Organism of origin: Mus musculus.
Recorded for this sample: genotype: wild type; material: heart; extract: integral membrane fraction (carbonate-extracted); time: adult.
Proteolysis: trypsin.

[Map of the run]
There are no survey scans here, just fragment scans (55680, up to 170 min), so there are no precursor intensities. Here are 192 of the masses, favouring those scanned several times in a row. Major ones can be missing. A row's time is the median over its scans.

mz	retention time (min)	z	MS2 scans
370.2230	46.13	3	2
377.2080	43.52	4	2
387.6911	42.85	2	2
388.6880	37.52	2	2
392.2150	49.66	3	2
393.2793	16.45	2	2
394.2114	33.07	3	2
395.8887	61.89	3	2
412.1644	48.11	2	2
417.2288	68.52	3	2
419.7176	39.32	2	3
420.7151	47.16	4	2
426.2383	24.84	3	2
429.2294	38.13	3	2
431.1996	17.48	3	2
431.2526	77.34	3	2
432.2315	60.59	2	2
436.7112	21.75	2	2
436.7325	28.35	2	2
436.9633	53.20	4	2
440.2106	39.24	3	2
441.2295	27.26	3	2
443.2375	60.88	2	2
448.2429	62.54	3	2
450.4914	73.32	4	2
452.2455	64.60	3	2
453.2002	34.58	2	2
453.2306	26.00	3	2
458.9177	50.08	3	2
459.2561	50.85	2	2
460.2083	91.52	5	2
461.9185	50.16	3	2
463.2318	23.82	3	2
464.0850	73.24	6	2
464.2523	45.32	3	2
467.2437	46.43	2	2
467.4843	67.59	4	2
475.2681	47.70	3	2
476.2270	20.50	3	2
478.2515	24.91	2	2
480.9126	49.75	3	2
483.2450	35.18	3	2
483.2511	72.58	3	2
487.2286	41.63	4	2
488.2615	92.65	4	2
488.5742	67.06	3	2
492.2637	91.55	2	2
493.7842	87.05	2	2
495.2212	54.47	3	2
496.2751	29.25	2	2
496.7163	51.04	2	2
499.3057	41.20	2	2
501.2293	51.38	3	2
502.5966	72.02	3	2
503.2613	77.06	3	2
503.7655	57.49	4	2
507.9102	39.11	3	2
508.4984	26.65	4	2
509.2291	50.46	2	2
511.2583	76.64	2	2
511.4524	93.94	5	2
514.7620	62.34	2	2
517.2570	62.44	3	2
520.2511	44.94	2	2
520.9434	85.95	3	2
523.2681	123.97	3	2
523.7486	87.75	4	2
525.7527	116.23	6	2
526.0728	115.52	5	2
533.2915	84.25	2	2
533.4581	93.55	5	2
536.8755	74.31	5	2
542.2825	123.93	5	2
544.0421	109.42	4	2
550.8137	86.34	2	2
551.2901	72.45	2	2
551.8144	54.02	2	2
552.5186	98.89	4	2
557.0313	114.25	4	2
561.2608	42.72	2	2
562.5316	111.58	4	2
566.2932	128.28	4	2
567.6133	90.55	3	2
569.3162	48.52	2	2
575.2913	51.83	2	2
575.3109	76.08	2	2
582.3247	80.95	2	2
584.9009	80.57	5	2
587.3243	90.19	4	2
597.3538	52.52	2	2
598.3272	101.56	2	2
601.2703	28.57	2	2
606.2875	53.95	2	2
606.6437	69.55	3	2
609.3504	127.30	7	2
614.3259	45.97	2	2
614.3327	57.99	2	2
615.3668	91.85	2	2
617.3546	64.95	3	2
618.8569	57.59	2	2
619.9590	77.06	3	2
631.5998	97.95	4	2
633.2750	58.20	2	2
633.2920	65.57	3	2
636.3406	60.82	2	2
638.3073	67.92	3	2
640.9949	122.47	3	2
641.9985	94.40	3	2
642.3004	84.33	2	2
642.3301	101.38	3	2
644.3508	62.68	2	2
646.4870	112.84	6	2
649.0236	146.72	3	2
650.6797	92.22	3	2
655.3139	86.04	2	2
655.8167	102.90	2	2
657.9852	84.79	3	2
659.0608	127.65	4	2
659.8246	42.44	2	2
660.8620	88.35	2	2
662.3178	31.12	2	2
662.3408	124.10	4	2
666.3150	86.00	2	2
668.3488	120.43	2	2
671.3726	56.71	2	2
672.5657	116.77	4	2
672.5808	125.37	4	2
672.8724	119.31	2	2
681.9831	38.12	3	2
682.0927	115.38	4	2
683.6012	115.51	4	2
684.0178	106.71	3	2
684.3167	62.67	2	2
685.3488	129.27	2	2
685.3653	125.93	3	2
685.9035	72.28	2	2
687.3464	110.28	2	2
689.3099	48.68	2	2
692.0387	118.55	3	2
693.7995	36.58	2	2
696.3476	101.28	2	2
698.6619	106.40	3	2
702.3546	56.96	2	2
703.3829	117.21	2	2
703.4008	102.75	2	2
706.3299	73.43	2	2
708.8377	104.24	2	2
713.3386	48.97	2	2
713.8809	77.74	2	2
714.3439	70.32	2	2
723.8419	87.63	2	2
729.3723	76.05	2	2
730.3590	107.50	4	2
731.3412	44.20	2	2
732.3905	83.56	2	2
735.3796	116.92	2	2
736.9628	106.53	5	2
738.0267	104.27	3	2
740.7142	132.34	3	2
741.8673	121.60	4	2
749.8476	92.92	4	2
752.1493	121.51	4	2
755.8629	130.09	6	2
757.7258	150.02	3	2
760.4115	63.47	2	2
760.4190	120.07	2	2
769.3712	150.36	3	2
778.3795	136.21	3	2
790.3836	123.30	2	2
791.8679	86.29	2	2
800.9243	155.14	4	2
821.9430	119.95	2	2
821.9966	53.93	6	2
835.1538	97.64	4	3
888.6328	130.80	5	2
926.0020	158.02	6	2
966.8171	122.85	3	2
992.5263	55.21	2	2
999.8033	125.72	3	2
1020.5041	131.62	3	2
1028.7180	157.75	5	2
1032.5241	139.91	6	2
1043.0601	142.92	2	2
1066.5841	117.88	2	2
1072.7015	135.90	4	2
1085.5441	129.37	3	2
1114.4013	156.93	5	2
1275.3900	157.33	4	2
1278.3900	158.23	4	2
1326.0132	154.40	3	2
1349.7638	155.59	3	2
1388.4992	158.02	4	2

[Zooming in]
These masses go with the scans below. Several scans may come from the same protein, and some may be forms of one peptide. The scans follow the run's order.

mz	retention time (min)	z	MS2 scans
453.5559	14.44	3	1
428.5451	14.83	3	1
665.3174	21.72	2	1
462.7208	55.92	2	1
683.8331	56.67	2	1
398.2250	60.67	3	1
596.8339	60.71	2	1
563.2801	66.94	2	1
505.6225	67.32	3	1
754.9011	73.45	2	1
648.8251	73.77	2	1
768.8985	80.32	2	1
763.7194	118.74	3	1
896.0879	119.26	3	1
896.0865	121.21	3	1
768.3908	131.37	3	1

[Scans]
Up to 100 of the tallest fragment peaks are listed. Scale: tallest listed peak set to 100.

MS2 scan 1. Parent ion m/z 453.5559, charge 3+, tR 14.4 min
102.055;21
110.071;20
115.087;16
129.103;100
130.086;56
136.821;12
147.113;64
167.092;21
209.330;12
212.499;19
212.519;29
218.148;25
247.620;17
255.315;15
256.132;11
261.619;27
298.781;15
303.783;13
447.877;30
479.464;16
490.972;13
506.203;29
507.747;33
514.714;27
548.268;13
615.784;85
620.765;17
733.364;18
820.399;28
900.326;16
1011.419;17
Top hit: KSEH[Carbamidomethyl]SSEGELAK (likely, 70%)
Annotated peaks:
102.055 → imm E
110.071 → imm H
129.103 → y1-H2O
130.086 → y1-NH3
147.113 → y1
218.148 → y2
261.619 → b4-NH3++
447.877 → parent-NH3+++
506.203 → b9-NH3++
507.747 → y9++
514.714 → b9++
615.784 → y11++
733.364 → y7
820.399 → y8
1011.419 → b9-NH3

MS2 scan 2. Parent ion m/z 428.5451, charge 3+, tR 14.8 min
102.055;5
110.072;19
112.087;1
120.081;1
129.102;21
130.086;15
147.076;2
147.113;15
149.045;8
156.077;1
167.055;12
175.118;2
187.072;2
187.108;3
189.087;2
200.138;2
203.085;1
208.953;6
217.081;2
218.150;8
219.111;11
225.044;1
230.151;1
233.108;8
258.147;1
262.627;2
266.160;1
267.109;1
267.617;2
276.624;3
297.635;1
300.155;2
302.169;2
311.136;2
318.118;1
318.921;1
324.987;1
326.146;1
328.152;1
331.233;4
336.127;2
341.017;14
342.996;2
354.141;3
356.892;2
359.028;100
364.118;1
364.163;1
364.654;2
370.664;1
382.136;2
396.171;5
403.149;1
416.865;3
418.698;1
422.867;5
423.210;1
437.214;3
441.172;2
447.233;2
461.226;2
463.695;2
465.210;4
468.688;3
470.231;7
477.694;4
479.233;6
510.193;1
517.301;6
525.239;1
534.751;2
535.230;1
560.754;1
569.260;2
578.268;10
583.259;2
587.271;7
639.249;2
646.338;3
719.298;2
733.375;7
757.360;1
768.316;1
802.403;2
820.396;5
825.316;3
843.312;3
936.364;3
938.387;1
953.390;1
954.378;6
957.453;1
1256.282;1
Top hit: KSE[Dehydrated]HSSEGELAK (toss-up, 40%); alternatively KSEHS[Dehydrated]SEGELAK (long shot, 30%); alternatively KS[Dehydrated]EHSSEGELAK (long shot, 15%)
Same sequence; the site is what is uncertain.
Annotated peaks, taking the likeliest candidate:
102.055 → imm E
110.072 → imm H
129.102 → y1-H2O
130.086 → y1-NH3
147.113 → y1
200.138 → y2-H2O
218.150 → y2
267.617 → b5-NH3++
300.155 → int. GEL
311.136 → b6-NH3++
318.118 → int. SE[Dehydrated]H-H2O
331.233 → y3
336.127 → int. SE[Dehydrated]H
422.867 → parent-NH3+++
441.172 → int. HSSE
468.688 → b9-NH3++
470.231 → y9-H2O++
479.233 → y9++
517.301 → y5
525.239 → b10-NH3++
534.751 → y10++
560.754 → b11-NH3++
569.260 → b11++
578.268 → y11++
646.338 → y6
733.375 → y7
802.403 → y8-H2O
820.396 → y8
936.364 → b9-NH3
953.390 → b9
957.453 → y9

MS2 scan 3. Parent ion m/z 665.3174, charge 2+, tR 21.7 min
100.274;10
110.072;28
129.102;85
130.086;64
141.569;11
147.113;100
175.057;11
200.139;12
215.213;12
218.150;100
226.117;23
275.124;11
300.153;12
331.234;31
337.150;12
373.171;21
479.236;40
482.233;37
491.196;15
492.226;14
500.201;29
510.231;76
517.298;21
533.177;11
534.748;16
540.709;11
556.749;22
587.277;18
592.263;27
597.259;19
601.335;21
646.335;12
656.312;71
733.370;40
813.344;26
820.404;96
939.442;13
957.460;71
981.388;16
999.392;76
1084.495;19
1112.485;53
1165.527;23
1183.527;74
Top hit: [Formyl]-KSEHSSEGELAK (very likely, 85%)
Annotated peaks:
110.072 → imm H
129.102 → a1
130.086 → y1-NH3
147.113 → y1
200.139 → y2-H2O
218.150 → y2
226.117 → b2-H2O
300.153 → int. GEL
331.234 → y3
373.171 → b3
479.236 → y9++
482.233 → a4
491.196 → b9-H2O++
492.226 → b4-H2O
500.201 → b9++
510.231 → b4
517.298 → y5
534.748 → y10-H2O++
556.749 → b10++
587.277 → y11++
592.263 → b11++
597.259 → b5
646.335 → y6
656.312 → parent-H2O++
733.370 → y7
813.344 → b7
820.404 → y8
939.442 → y9-H2O
957.460 → y9
981.388 → b9-H2O
999.392 → b9
1084.495 → a10
1112.485 → b10
1165.527 → b11-H2O
1183.527 → b11

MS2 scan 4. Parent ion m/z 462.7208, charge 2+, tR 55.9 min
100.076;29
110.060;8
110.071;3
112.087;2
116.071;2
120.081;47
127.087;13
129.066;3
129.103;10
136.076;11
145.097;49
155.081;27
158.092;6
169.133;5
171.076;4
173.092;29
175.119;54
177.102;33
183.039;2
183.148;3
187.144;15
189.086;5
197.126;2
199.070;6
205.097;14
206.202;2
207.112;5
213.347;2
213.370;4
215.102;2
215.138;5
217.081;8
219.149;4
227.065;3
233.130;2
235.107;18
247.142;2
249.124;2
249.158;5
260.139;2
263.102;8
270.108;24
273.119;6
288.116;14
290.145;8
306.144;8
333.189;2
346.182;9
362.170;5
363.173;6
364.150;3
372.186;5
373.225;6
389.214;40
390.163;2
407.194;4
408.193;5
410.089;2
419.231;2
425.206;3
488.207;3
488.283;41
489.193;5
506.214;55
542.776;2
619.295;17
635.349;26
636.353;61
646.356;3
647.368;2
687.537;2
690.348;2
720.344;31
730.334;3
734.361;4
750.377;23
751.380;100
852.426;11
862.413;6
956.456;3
Top hit: GFTIC[Carbamidomethyl]GNR (near certain, 99%)
Annotated peaks:
112.087 → imm R-NH3
120.081 → imm F
158.092 → y1-NH3
175.119 → y1
177.102 → a2
205.097 → b2
306.144 → b3
346.182 → y3
419.231 → b4
425.206 → y7-H2O++
489.193 → y4-NH3
506.214 → y4
619.295 → y5
720.344 → y6
Likely also present: ATDFVVDR/2 at m/z 461.73, with b2 173.092, y2 290.145, y3 389.214, y4 488.283, y5 635.349, y6 750.377

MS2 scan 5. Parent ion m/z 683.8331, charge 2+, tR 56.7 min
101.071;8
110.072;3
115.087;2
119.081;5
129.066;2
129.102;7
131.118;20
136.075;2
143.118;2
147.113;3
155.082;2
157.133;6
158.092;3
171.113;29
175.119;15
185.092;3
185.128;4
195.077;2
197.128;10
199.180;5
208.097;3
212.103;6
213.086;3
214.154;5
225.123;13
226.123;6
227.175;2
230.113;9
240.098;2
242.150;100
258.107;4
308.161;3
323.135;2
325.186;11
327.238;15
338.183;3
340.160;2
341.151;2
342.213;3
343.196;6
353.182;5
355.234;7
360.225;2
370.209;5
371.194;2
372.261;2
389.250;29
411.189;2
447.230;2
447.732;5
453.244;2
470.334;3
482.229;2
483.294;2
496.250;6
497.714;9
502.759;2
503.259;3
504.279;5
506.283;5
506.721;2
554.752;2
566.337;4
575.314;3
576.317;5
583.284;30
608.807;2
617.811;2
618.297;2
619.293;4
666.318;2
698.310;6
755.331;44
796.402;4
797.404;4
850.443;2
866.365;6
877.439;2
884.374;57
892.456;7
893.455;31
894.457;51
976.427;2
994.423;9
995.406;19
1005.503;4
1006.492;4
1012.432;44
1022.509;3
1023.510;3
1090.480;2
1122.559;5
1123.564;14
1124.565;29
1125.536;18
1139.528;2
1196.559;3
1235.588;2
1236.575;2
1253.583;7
Top hit: LGALQEGDSGTYR (near certain, 99%)
Annotated peaks:
101.071 → imm Q
129.066 → int. GA
136.075 → imm Y
143.118 → a2
157.133 → int. AL-CO
158.092 → y1-NH3
171.113 → b2
175.119 → y1
185.128 → int. AL
214.154 → a3
230.113 → int. QE-CO
240.098 → int. QE-H2O
242.150 → b3
258.107 → int. QE
327.238 → a4
338.183 → y2
353.182 → int. LQE-H2O
355.234 → b4
370.209 → int. GALQ
371.194 → int. LQE
483.294 → b5
496.250 → y4
497.714 → y9-H2O++
506.721 → y9++
554.752 → y10-NH3++
583.284 → y5
698.310 → y6
755.331 → y7
866.365 → y8-H2O
884.374 → y8
994.423 → y9-H2O
995.406 → y9-NH3
1012.432 → y9
1196.559 → y11
1253.583 → y12

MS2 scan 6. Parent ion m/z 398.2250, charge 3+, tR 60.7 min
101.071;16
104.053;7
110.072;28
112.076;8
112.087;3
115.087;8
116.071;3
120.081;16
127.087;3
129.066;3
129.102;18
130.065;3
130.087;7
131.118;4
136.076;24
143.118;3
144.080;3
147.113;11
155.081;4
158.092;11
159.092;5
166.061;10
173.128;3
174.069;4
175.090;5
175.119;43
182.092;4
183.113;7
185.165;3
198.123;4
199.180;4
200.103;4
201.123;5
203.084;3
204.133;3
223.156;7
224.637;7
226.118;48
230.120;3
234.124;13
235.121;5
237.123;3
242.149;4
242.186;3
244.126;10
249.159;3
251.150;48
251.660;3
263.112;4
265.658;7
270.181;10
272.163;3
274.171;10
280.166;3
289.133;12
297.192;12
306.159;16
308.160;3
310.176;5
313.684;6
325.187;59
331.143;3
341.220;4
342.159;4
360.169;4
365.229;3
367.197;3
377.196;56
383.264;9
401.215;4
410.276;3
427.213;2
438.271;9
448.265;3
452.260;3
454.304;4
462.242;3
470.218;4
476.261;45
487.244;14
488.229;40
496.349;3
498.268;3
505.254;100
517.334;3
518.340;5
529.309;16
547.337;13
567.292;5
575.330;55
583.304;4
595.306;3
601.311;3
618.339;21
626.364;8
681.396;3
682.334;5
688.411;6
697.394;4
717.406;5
Top hit: LHPQVLQAMR (near certain, 99%)
Annotated peaks:
101.071 → imm Q
104.053 → imm M
110.072 → imm H
112.087 → imm R-NH3
158.092 → y1-NH3
175.090 → int. AM-CO
175.119 → y1
198.123 → int. PQ-CO
200.103 → int. QA
203.084 → int. AM
223.156 → a2
226.118 → int. PQ
230.120 → b4-NH3++
242.149 → int. LQ
251.150 → b2
289.133 → y2-NH3
306.159 → y2
325.187 → int. PQV
331.143 → int. QAM
341.220 → int. QVL
360.169 → y3-NH3
377.196 → y3
438.271 → int. PQVL
448.265 → a4
462.242 → int. HPQV
476.261 → b4
487.244 → y4-H2O
488.229 → y4-NH3
505.254 → y4
547.337 → a5
575.330 → b5
601.311 → y5-NH3
618.339 → y5
688.411 → b6
717.406 → y6

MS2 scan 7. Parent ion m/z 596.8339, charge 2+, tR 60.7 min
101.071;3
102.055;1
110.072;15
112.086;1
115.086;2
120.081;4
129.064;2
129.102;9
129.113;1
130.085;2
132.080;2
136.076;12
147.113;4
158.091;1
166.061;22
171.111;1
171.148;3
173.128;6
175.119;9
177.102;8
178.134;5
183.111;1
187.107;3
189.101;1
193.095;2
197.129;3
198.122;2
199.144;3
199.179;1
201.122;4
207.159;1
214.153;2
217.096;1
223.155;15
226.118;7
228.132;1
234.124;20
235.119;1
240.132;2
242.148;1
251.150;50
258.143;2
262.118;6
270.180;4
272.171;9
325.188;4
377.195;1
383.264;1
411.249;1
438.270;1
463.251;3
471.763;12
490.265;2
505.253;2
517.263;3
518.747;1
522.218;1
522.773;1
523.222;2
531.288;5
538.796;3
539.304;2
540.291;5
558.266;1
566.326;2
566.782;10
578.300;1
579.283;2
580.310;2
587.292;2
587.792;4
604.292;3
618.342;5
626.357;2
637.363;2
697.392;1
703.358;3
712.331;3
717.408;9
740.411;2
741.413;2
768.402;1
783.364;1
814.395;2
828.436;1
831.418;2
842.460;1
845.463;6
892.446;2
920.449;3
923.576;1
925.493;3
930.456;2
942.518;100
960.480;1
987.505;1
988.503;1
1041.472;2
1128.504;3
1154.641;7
The same neutral mass as scan 6, in a different charge state and at about the same time. The peaks in common include that scan's b2, y1, y3, y4, y5 and y6.
Top hit: LHPQVLQAMR (near certain, 99%)
Annotated peaks:
101.071 → imm Q
110.072 → imm H
112.086 → imm R-NH3
129.113 → imm R
158.091 → y1-NH3
175.119 → y1
198.122 → int. PQ-CO
214.153 → int. LQ-CO
223.155 → a2
226.118 → int. PQ
228.132 → int. QV
235.119 → int. HP
242.148 → int. LQ
251.150 → b2
325.188 → int. PQV
377.195 → y3
438.270 → int. PQVL
463.251 → y8-NH3++
471.763 → y8++
505.253 → y4
540.291 → y9++
566.326 → int. PQVLQ
618.342 → y5
637.363 → int. PQVLQA
717.408 → y6
828.436 → y7-NH3
845.463 → y7
925.493 → y8-NH3
942.518 → y8

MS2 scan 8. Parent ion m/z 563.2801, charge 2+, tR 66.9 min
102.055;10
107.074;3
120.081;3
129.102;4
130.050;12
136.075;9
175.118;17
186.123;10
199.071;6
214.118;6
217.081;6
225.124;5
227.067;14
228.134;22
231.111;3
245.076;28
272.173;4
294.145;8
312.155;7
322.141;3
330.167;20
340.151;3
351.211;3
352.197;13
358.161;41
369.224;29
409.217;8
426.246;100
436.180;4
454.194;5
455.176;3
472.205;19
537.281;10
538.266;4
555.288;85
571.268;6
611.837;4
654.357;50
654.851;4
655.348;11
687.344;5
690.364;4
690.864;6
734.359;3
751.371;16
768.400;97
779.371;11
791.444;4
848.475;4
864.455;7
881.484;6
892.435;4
Top hit: [Formyl]-SEINVEGPPR (likely, 80%); alternatively S[Formyl]EINVEGPPR (long shot, 5%)
Same sequence; the site is what is uncertain.
Annotated peaks, taking the likeliest candidate:
102.055 → imm E
175.118 → y1
186.123 → int. NV-CO
214.118 → int. NV
217.081 → a2
227.067 → b2-H2O
228.134 → int. IN
245.076 → b2
272.173 → y2
330.167 → a3
340.151 → b3-H2O
351.211 → y3-H2O
352.197 → y3-NH3
358.161 → b3
369.224 → y3
409.217 → y4-NH3
426.246 → y4
454.194 → b4-H2O
455.176 → b4-NH3
472.205 → b4
537.281 → y5-H2O
538.266 → y5-NH3
555.288 → y5
571.268 → b5
654.357 → y6
751.371 → y7-NH3
768.400 → y7
864.455 → y8-NH3
881.484 → y8

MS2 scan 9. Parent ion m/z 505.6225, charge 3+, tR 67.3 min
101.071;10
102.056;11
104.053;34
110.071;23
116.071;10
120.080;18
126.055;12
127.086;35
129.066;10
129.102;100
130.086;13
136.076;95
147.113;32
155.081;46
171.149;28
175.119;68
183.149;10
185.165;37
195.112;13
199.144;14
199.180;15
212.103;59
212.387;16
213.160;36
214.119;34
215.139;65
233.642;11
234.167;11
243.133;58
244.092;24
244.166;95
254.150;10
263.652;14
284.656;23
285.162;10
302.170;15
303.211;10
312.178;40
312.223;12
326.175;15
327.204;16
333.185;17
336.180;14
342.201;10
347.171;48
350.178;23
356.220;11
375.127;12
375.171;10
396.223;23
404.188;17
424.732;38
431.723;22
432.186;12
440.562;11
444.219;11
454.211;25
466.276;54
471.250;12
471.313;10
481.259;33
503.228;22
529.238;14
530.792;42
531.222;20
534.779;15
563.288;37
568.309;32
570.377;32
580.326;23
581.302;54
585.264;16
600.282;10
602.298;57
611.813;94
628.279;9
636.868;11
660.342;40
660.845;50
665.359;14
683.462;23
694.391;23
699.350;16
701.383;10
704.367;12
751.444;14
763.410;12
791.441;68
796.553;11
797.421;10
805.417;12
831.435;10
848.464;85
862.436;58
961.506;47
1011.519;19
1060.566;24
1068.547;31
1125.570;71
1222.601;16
Top hit: IEIVVVGTGNKTER (near certain, 99%)
Annotated peaks:
102.056 → imm E
175.119 → y1
215.139 → a2
243.133 → b2
356.220 → b3
431.723 → y8++
481.259 → y9++
530.792 → y10++
580.326 → y11++
636.868 → y12++
701.383 → y13++
704.367 → y6
805.417 → y7
862.436 → y8
961.506 → y9
1060.566 → y10
Likely also present: VKQDMPPPGGYGPIDYKR/4 at m/z 505.26, with y3 466.276, y4 581.302, b5 602.298, y5 694.391, b6 699.350, y6 791.441, y7 848.464, y9 1068.547, y10 1125.570

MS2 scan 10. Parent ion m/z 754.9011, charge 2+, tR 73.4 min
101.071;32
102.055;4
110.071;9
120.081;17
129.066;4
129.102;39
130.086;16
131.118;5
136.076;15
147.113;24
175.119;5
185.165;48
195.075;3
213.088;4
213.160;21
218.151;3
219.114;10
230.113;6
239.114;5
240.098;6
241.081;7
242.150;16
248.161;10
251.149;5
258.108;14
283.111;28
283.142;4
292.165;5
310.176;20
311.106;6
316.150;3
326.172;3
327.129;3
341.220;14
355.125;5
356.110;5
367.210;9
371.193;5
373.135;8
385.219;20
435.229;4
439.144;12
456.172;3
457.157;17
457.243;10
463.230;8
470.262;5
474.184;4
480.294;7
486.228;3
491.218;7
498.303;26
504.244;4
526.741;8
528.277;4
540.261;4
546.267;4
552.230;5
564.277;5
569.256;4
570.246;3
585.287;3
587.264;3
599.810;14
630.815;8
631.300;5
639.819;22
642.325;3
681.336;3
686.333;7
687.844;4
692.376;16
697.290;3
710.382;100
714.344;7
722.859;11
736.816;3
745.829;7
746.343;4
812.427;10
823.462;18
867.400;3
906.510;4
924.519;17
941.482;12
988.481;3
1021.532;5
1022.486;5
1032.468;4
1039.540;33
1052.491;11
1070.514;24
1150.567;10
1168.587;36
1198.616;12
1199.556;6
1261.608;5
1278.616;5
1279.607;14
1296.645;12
Top hit: VLQEDTLPDLHTK (near certain, 99%)
Annotated peaks:
101.071 → imm Q
102.055 → imm E
110.071 → imm H
129.102 → y1-H2O
130.086 → y1-NH3
147.113 → y1
185.165 → a2
213.088 → int. PD
213.160 → b2
230.113 → int. QE-CO
239.114 → int. HT
240.098 → int. QE-H2O
242.150 → int. LQ
248.161 → y2
251.149 → int. LH
258.108 → int. QE
326.172 → int. LPD
341.220 → b3
355.125 → int. QED-H2O
367.210 → y3-H2O
371.193 → int. LQE
373.135 → int. QED
385.219 → y3
463.230 → int. PDLH
470.262 → b4
474.184 → int. QEDT
480.294 → y4-H2O
498.303 → y4
564.277 → int. PDLHT
585.287 → b5
639.819 → y11-H2O++
686.333 → b6
692.376 → y6-H2O
710.382 → y6
823.462 → y7
906.510 → y8-H2O
924.519 → y8
1021.532 → y9-H2O
1039.540 → y9
1150.567 → y10-H2O
1168.587 → y10
1279.607 → y11-NH3
1296.645 → y11
Likely also present: M[Oxidation]YKEEGLNAFYK/2 at m/z 754.86, with y2 310.176, b2 311.106, y3 457.243, y5 642.325, b5 697.290, y7 812.427, y9 1070.514, y10 1198.616

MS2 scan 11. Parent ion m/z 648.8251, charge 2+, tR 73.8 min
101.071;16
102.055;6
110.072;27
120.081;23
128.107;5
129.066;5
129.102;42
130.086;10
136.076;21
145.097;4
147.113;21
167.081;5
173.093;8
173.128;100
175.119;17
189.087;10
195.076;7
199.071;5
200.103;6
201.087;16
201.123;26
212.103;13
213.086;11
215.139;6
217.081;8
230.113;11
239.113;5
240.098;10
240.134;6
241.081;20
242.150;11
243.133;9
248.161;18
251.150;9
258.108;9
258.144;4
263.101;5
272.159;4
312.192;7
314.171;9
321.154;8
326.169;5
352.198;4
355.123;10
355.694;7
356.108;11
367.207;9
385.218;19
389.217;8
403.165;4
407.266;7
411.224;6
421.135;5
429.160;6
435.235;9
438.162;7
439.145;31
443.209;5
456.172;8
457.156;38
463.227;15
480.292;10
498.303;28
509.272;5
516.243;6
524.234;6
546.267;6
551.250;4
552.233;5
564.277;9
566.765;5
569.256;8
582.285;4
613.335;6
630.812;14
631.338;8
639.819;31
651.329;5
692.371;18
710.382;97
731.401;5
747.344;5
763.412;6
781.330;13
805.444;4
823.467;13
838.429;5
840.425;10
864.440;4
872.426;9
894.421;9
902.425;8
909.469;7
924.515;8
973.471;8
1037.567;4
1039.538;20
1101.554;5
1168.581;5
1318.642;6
Compared with scan 10, this peptide measures about 212.15 Da lighter. The peaks in common include scan 10's y2, y3, y4, y6, y7, y8, y9 and y10. Moved by the same mass: that scan's b4 to 258.108 (b2 here).
Top hit: QEDTLPDLHTK (near certain, 99%)
Annotated peaks:
101.071 → a1
102.055 → imm E
110.072 → imm H
129.102 → y1-H2O
130.086 → y1-NH3
147.113 → y1
189.087 → int. DT-CO
199.071 → int. DT-H2O
213.086 → int. PD
215.139 → int. TL
217.081 → int. DT
230.113 → a2
239.113 → int. HT
240.098 → b2-H2O
241.081 → b2-NH3
248.161 → y2
251.150 → int. LH
258.108 → b2
312.192 → int. TLP
326.169 → int. LPD
352.198 → int. LHT
355.123 → b3-H2O
355.694 → y6++
356.108 → b3-NH3
367.207 → y3-H2O
385.218 → y3
456.172 → b4-H2O
457.156 → b4-NH3
463.227 → int. PDLH
480.292 → y4-H2O
498.303 → y4
516.243 → b9-H2O++
564.277 → int. PDLHT
566.765 → b10-H2O++
569.256 → b5-H2O
613.335 → y5
639.819 → parent-H2O++
692.371 → y6-H2O
710.382 → y6
781.330 → b7-H2O
823.467 → y7
894.421 → b8-H2O
924.515 → y8
1039.538 → y9
1168.581 → y10

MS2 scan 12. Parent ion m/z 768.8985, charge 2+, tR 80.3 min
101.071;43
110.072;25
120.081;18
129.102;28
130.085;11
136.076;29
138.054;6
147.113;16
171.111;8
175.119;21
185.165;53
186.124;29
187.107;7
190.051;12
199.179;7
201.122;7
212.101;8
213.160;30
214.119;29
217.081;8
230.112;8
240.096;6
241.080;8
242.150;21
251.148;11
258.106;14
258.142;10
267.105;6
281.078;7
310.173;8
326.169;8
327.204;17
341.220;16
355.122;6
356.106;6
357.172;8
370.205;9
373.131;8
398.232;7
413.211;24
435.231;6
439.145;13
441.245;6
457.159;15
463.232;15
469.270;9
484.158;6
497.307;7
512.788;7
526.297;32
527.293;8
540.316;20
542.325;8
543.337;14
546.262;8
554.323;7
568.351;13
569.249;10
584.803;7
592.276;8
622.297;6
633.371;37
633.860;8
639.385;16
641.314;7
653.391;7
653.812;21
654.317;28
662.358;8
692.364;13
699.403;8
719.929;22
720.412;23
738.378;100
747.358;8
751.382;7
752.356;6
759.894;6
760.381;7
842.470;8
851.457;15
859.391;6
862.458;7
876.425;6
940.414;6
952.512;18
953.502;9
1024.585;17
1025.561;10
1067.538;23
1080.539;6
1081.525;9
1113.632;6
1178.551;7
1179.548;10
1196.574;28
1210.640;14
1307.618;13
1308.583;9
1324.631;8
Against scan 10, the neutral mass is about 27.99 Da heavier. Recurring here: that scan's b2, b3 and y1. Shifted by that mass: that scan's y3 to 413.211, y4 to 526.297, y6 to 738.378, y7 to 851.457, y8 to 952.512.
Top hit: VLQEDTLPDLHT[Formyl]K (very likely, 90%)
Annotated peaks:
101.071 → imm Q
110.072 → imm H
129.102 → y1-H2O
130.085 → y1-NH3
147.113 → y1
185.165 → a2
213.160 → b2
258.142 → y2-H2O
326.169 → int. LPD
341.220 → b3
413.211 → y3
463.232 → int. PDLH
526.297 → y4
592.276 → int. PDLHT[Formyl]
641.314 → y5
653.812 → y11-H2O++
654.317 → y11-NH3++
738.378 → y6
759.894 → parent-H2O++
760.381 → parent-NH3++
851.457 → y7
952.512 → y8
1067.538 → y9
1178.551 → y10-H2O
1179.548 → y10-NH3
1196.574 → y10
1307.618 → y11-NH3
1324.631 → y11

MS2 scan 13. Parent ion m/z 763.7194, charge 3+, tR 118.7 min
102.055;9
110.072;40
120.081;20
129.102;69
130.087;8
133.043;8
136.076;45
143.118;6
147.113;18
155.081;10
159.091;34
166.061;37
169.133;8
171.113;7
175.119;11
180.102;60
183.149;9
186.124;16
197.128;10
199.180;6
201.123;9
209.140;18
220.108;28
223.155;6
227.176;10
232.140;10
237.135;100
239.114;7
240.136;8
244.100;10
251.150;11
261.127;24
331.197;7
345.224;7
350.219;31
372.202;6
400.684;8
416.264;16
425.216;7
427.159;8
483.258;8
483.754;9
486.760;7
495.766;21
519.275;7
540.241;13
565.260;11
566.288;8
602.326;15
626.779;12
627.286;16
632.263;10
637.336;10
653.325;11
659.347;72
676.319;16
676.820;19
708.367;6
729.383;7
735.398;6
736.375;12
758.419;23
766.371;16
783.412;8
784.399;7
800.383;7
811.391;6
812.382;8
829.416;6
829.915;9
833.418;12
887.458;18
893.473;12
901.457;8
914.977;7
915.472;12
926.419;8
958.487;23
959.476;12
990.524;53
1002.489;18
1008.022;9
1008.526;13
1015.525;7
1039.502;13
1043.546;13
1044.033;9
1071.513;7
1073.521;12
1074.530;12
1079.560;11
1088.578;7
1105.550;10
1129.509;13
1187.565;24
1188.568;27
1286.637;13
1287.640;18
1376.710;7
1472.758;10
Top hit: LM[Oxidation]LSDSHISAIDPGTFNDLVK (near certain, 99%)
Annotated peaks:
110.072 → imm H
120.081 → imm F
129.102 → y1-H2O
130.087 → y1-NH3
147.113 → y1
197.128 → b2-CH4SO
261.127 → b2
400.684 → b7++
486.760 → y9-H2O++
495.766 → y9++
735.398 → y6
893.473 → y8
990.524 → y9
1071.513 → b10
1105.550 → y10
1376.710 → y13
1472.758 → y14-NH3

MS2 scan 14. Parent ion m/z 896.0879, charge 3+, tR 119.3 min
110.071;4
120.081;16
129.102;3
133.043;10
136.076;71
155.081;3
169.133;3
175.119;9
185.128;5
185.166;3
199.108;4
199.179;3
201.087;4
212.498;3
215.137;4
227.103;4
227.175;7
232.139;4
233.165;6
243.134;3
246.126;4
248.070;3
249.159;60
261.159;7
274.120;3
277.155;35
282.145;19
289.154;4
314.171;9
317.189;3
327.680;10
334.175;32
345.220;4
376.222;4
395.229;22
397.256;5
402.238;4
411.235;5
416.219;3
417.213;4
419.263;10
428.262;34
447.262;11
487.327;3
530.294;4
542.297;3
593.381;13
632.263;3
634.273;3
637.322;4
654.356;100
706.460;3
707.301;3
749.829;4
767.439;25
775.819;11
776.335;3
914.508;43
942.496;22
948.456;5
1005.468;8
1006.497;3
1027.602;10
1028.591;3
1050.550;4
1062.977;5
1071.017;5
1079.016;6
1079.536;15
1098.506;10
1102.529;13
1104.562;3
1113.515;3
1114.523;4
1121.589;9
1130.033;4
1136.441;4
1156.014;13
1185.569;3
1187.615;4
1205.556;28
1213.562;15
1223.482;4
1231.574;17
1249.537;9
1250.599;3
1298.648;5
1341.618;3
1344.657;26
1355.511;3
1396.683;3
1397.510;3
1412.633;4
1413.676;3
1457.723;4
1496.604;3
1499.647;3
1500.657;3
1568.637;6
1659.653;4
Top hit: YIVDADDRS[Formyl]GEYSC[Carbamidomethyl]IFLPEPVGR (likely, 80%)
Annotated peaks:
120.081 → imm F
133.043 → imm C(cam)
136.076 → imm Y
175.119 → y1
199.108 → int. PE-CO
227.103 → int. PE
232.139 → y2
233.165 → int. IF-CO
246.126 → int. C[Carbamidomethyl]I-CO
248.070 → int. SC[Carbamidomethyl]
249.159 → a2
261.159 → int. IF
274.120 → int. C[Carbamidomethyl]I
277.155 → b2
327.680 → y6++
376.222 → b3
411.235 → y4-NH3
428.262 → y4
637.322 → y6-NH3
654.356 → y6
767.439 → y7
914.508 → y8
948.456 → b8
1005.468 → y17++
1027.602 → y9
1062.977 → y18++
1098.506 → y19++
1156.014 → y20++
1187.615 → y10
1205.556 → y21++
1249.537 → b11
1499.647 → b13
1500.657 → b13 13C
1659.653 → b14

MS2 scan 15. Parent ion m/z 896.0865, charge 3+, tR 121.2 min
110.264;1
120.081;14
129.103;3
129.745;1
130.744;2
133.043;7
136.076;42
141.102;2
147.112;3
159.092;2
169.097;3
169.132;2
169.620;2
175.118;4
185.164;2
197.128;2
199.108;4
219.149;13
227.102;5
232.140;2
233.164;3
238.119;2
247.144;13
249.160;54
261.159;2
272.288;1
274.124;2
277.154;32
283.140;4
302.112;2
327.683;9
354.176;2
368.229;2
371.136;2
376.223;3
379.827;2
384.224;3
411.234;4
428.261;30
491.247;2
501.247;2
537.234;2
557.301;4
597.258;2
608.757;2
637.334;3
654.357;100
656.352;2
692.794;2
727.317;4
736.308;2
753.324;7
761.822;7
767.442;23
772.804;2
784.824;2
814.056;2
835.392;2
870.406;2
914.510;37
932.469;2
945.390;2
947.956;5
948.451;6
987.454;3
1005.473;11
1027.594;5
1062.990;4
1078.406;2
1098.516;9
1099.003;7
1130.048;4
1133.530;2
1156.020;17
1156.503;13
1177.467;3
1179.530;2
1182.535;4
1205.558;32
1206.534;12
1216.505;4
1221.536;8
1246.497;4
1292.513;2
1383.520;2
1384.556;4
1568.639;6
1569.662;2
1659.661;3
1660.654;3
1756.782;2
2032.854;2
Top hit: YIVDADDRSGEYS[Formyl]C[Carbamidomethyl]IFLPEPVGR (very likely, 90%)
Annotated peaks:
120.081 → imm F
133.043 → imm C(cam)
136.076 → imm Y
169.132 → int. PV-CO
175.118 → y1
197.128 → int. PV
199.108 → int. PE-CO
227.102 → int. PE
232.140 → y2
233.164 → int. IF-CO
249.160 → a2
261.159 → int. IF
274.124 → int. C[Carbamidomethyl]I
277.154 → b2
327.683 → y6++
376.223 → b3
384.224 → y7++
411.234 → y4-NH3
428.261 → y4
491.247 → b4
557.301 → y5
637.334 → y6-NH3
654.357 → y6
767.442 → y7
914.510 → y8
947.956 → y16++
948.451 → b8
1005.473 → y17++
1027.594 → y9
1062.990 → y18++
1098.516 → y19++
1156.020 → y20++
1205.558 → y21++
1221.536 → b11
1659.661 → b14
1660.654 → b14 13C

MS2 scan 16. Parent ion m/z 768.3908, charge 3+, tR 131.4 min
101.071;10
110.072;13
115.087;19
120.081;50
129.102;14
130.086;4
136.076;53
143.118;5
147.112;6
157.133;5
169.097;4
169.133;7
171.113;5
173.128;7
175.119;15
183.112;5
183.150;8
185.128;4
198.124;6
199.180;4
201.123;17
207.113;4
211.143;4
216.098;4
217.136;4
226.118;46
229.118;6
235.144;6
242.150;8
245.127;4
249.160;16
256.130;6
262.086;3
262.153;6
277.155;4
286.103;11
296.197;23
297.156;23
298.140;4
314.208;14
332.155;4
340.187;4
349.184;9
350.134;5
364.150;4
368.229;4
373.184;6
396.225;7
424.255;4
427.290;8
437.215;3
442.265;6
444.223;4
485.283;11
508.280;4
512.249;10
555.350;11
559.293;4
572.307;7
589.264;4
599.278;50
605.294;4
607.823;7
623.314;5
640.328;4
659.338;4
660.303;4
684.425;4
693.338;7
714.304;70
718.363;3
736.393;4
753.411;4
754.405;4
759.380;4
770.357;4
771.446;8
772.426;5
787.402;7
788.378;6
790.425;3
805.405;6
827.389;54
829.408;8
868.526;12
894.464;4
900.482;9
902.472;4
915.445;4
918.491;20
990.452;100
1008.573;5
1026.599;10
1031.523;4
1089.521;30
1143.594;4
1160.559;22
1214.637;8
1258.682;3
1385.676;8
Top hit: ISLLQSEFPQAVYIDSYSSR (near certain, 99%)
Annotated peaks:
101.071 → imm Q
120.081 → imm F
136.076 → imm Y
143.118 → int. AV-CO
171.113 → int. AV
173.128 → a2
175.119 → y1
183.112 → b2-H2O
198.124 → int. PQ-CO
201.123 → b2
216.098 → int. QS
226.118 → int. PQ
229.118 → int. ID
242.150 → int. LQ
245.127 → y2-NH3
249.160 → int. YI-CO
262.153 → y2
277.155 → int. YI
296.197 → b3-H2O
297.156 → int. PQA
314.208 → b3
332.155 → y3-NH3
349.184 → y3
364.150 → int. SEF
396.225 → int. PQAV
427.290 → b4
442.265 → int. SLLQ
444.223 → int. FPQA
512.249 → y4
555.350 → b5
599.278 → y5
693.338 → y12++
714.304 → y6
753.411 → b7-H2O
754.405 → b7-NH3
827.389 → y7
900.482 → b8-H2O
918.491 → b8
990.452 → y8
1089.521 → y9
1143.594 → b10
1160.559 → y10
1214.637 → b11
1385.676 → y12

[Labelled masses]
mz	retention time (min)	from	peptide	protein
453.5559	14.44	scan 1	KSEH[Carbamidomethyl]SSEGELAK (uncertain)	Bsg, if the peptide is right
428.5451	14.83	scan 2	KSE[Dehydrated]HSSEGELAK (site uncertain)	Bsg
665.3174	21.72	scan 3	[Formyl]-KSEHSSEGELAK	Bsg
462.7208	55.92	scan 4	GFTIC[Carbamidomethyl]GNR	Ndufaf3
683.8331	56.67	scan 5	LGALQEGDSGTYR	Esam
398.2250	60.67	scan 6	LHPQVLQAMR	Ndufaf3
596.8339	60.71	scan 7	LHPQVLQAMR	Ndufaf3
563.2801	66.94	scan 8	[Formyl]-SEINVEGPPR (site uncertain)	Bsg
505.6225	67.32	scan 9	IEIVVVGTGNKTER	Ndufaf3
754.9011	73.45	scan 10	VLQEDTLPDLHTK	Bsg
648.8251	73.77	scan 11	QEDTLPDLHTK	Bsg
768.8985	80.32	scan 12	VLQEDTLPDLHT[Formyl]K	Bsg
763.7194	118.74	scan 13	LM[Oxidation]LSDSHISAIDPGTFNDLVK	Gp5
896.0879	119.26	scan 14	YIVDADDRS[Formyl]GEYSC[Carbamidomethyl]IFLPEPVGR (uncertain)	Bsg, if the peptide is right
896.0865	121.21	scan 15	YIVDADDRSGEYS[Formyl]C[Carbamidomethyl]IFLPEPVGR	Bsg
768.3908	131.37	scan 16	ISLLQSEFPQAVYIDSYSSR	Ndufaf3

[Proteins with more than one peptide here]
- Scans 2, 3, 8, 10, 11, 12 and 15: 5 peptides of Basigin (Bsg, P18572). These scans cover residues 177-222 and 228-239 of its 389 residues. Scans 1 and 14 may belong here too.
- Scans 4, 6, 7, 9 and 16: 4 peptides of NADH dehydrogenase [ubiquinone] 1 alpha subcomplex assembly factor 3 (Ndufaf3, Q9JKL4). These scans cover residues 48-75 and 113-136 of its 185 residues.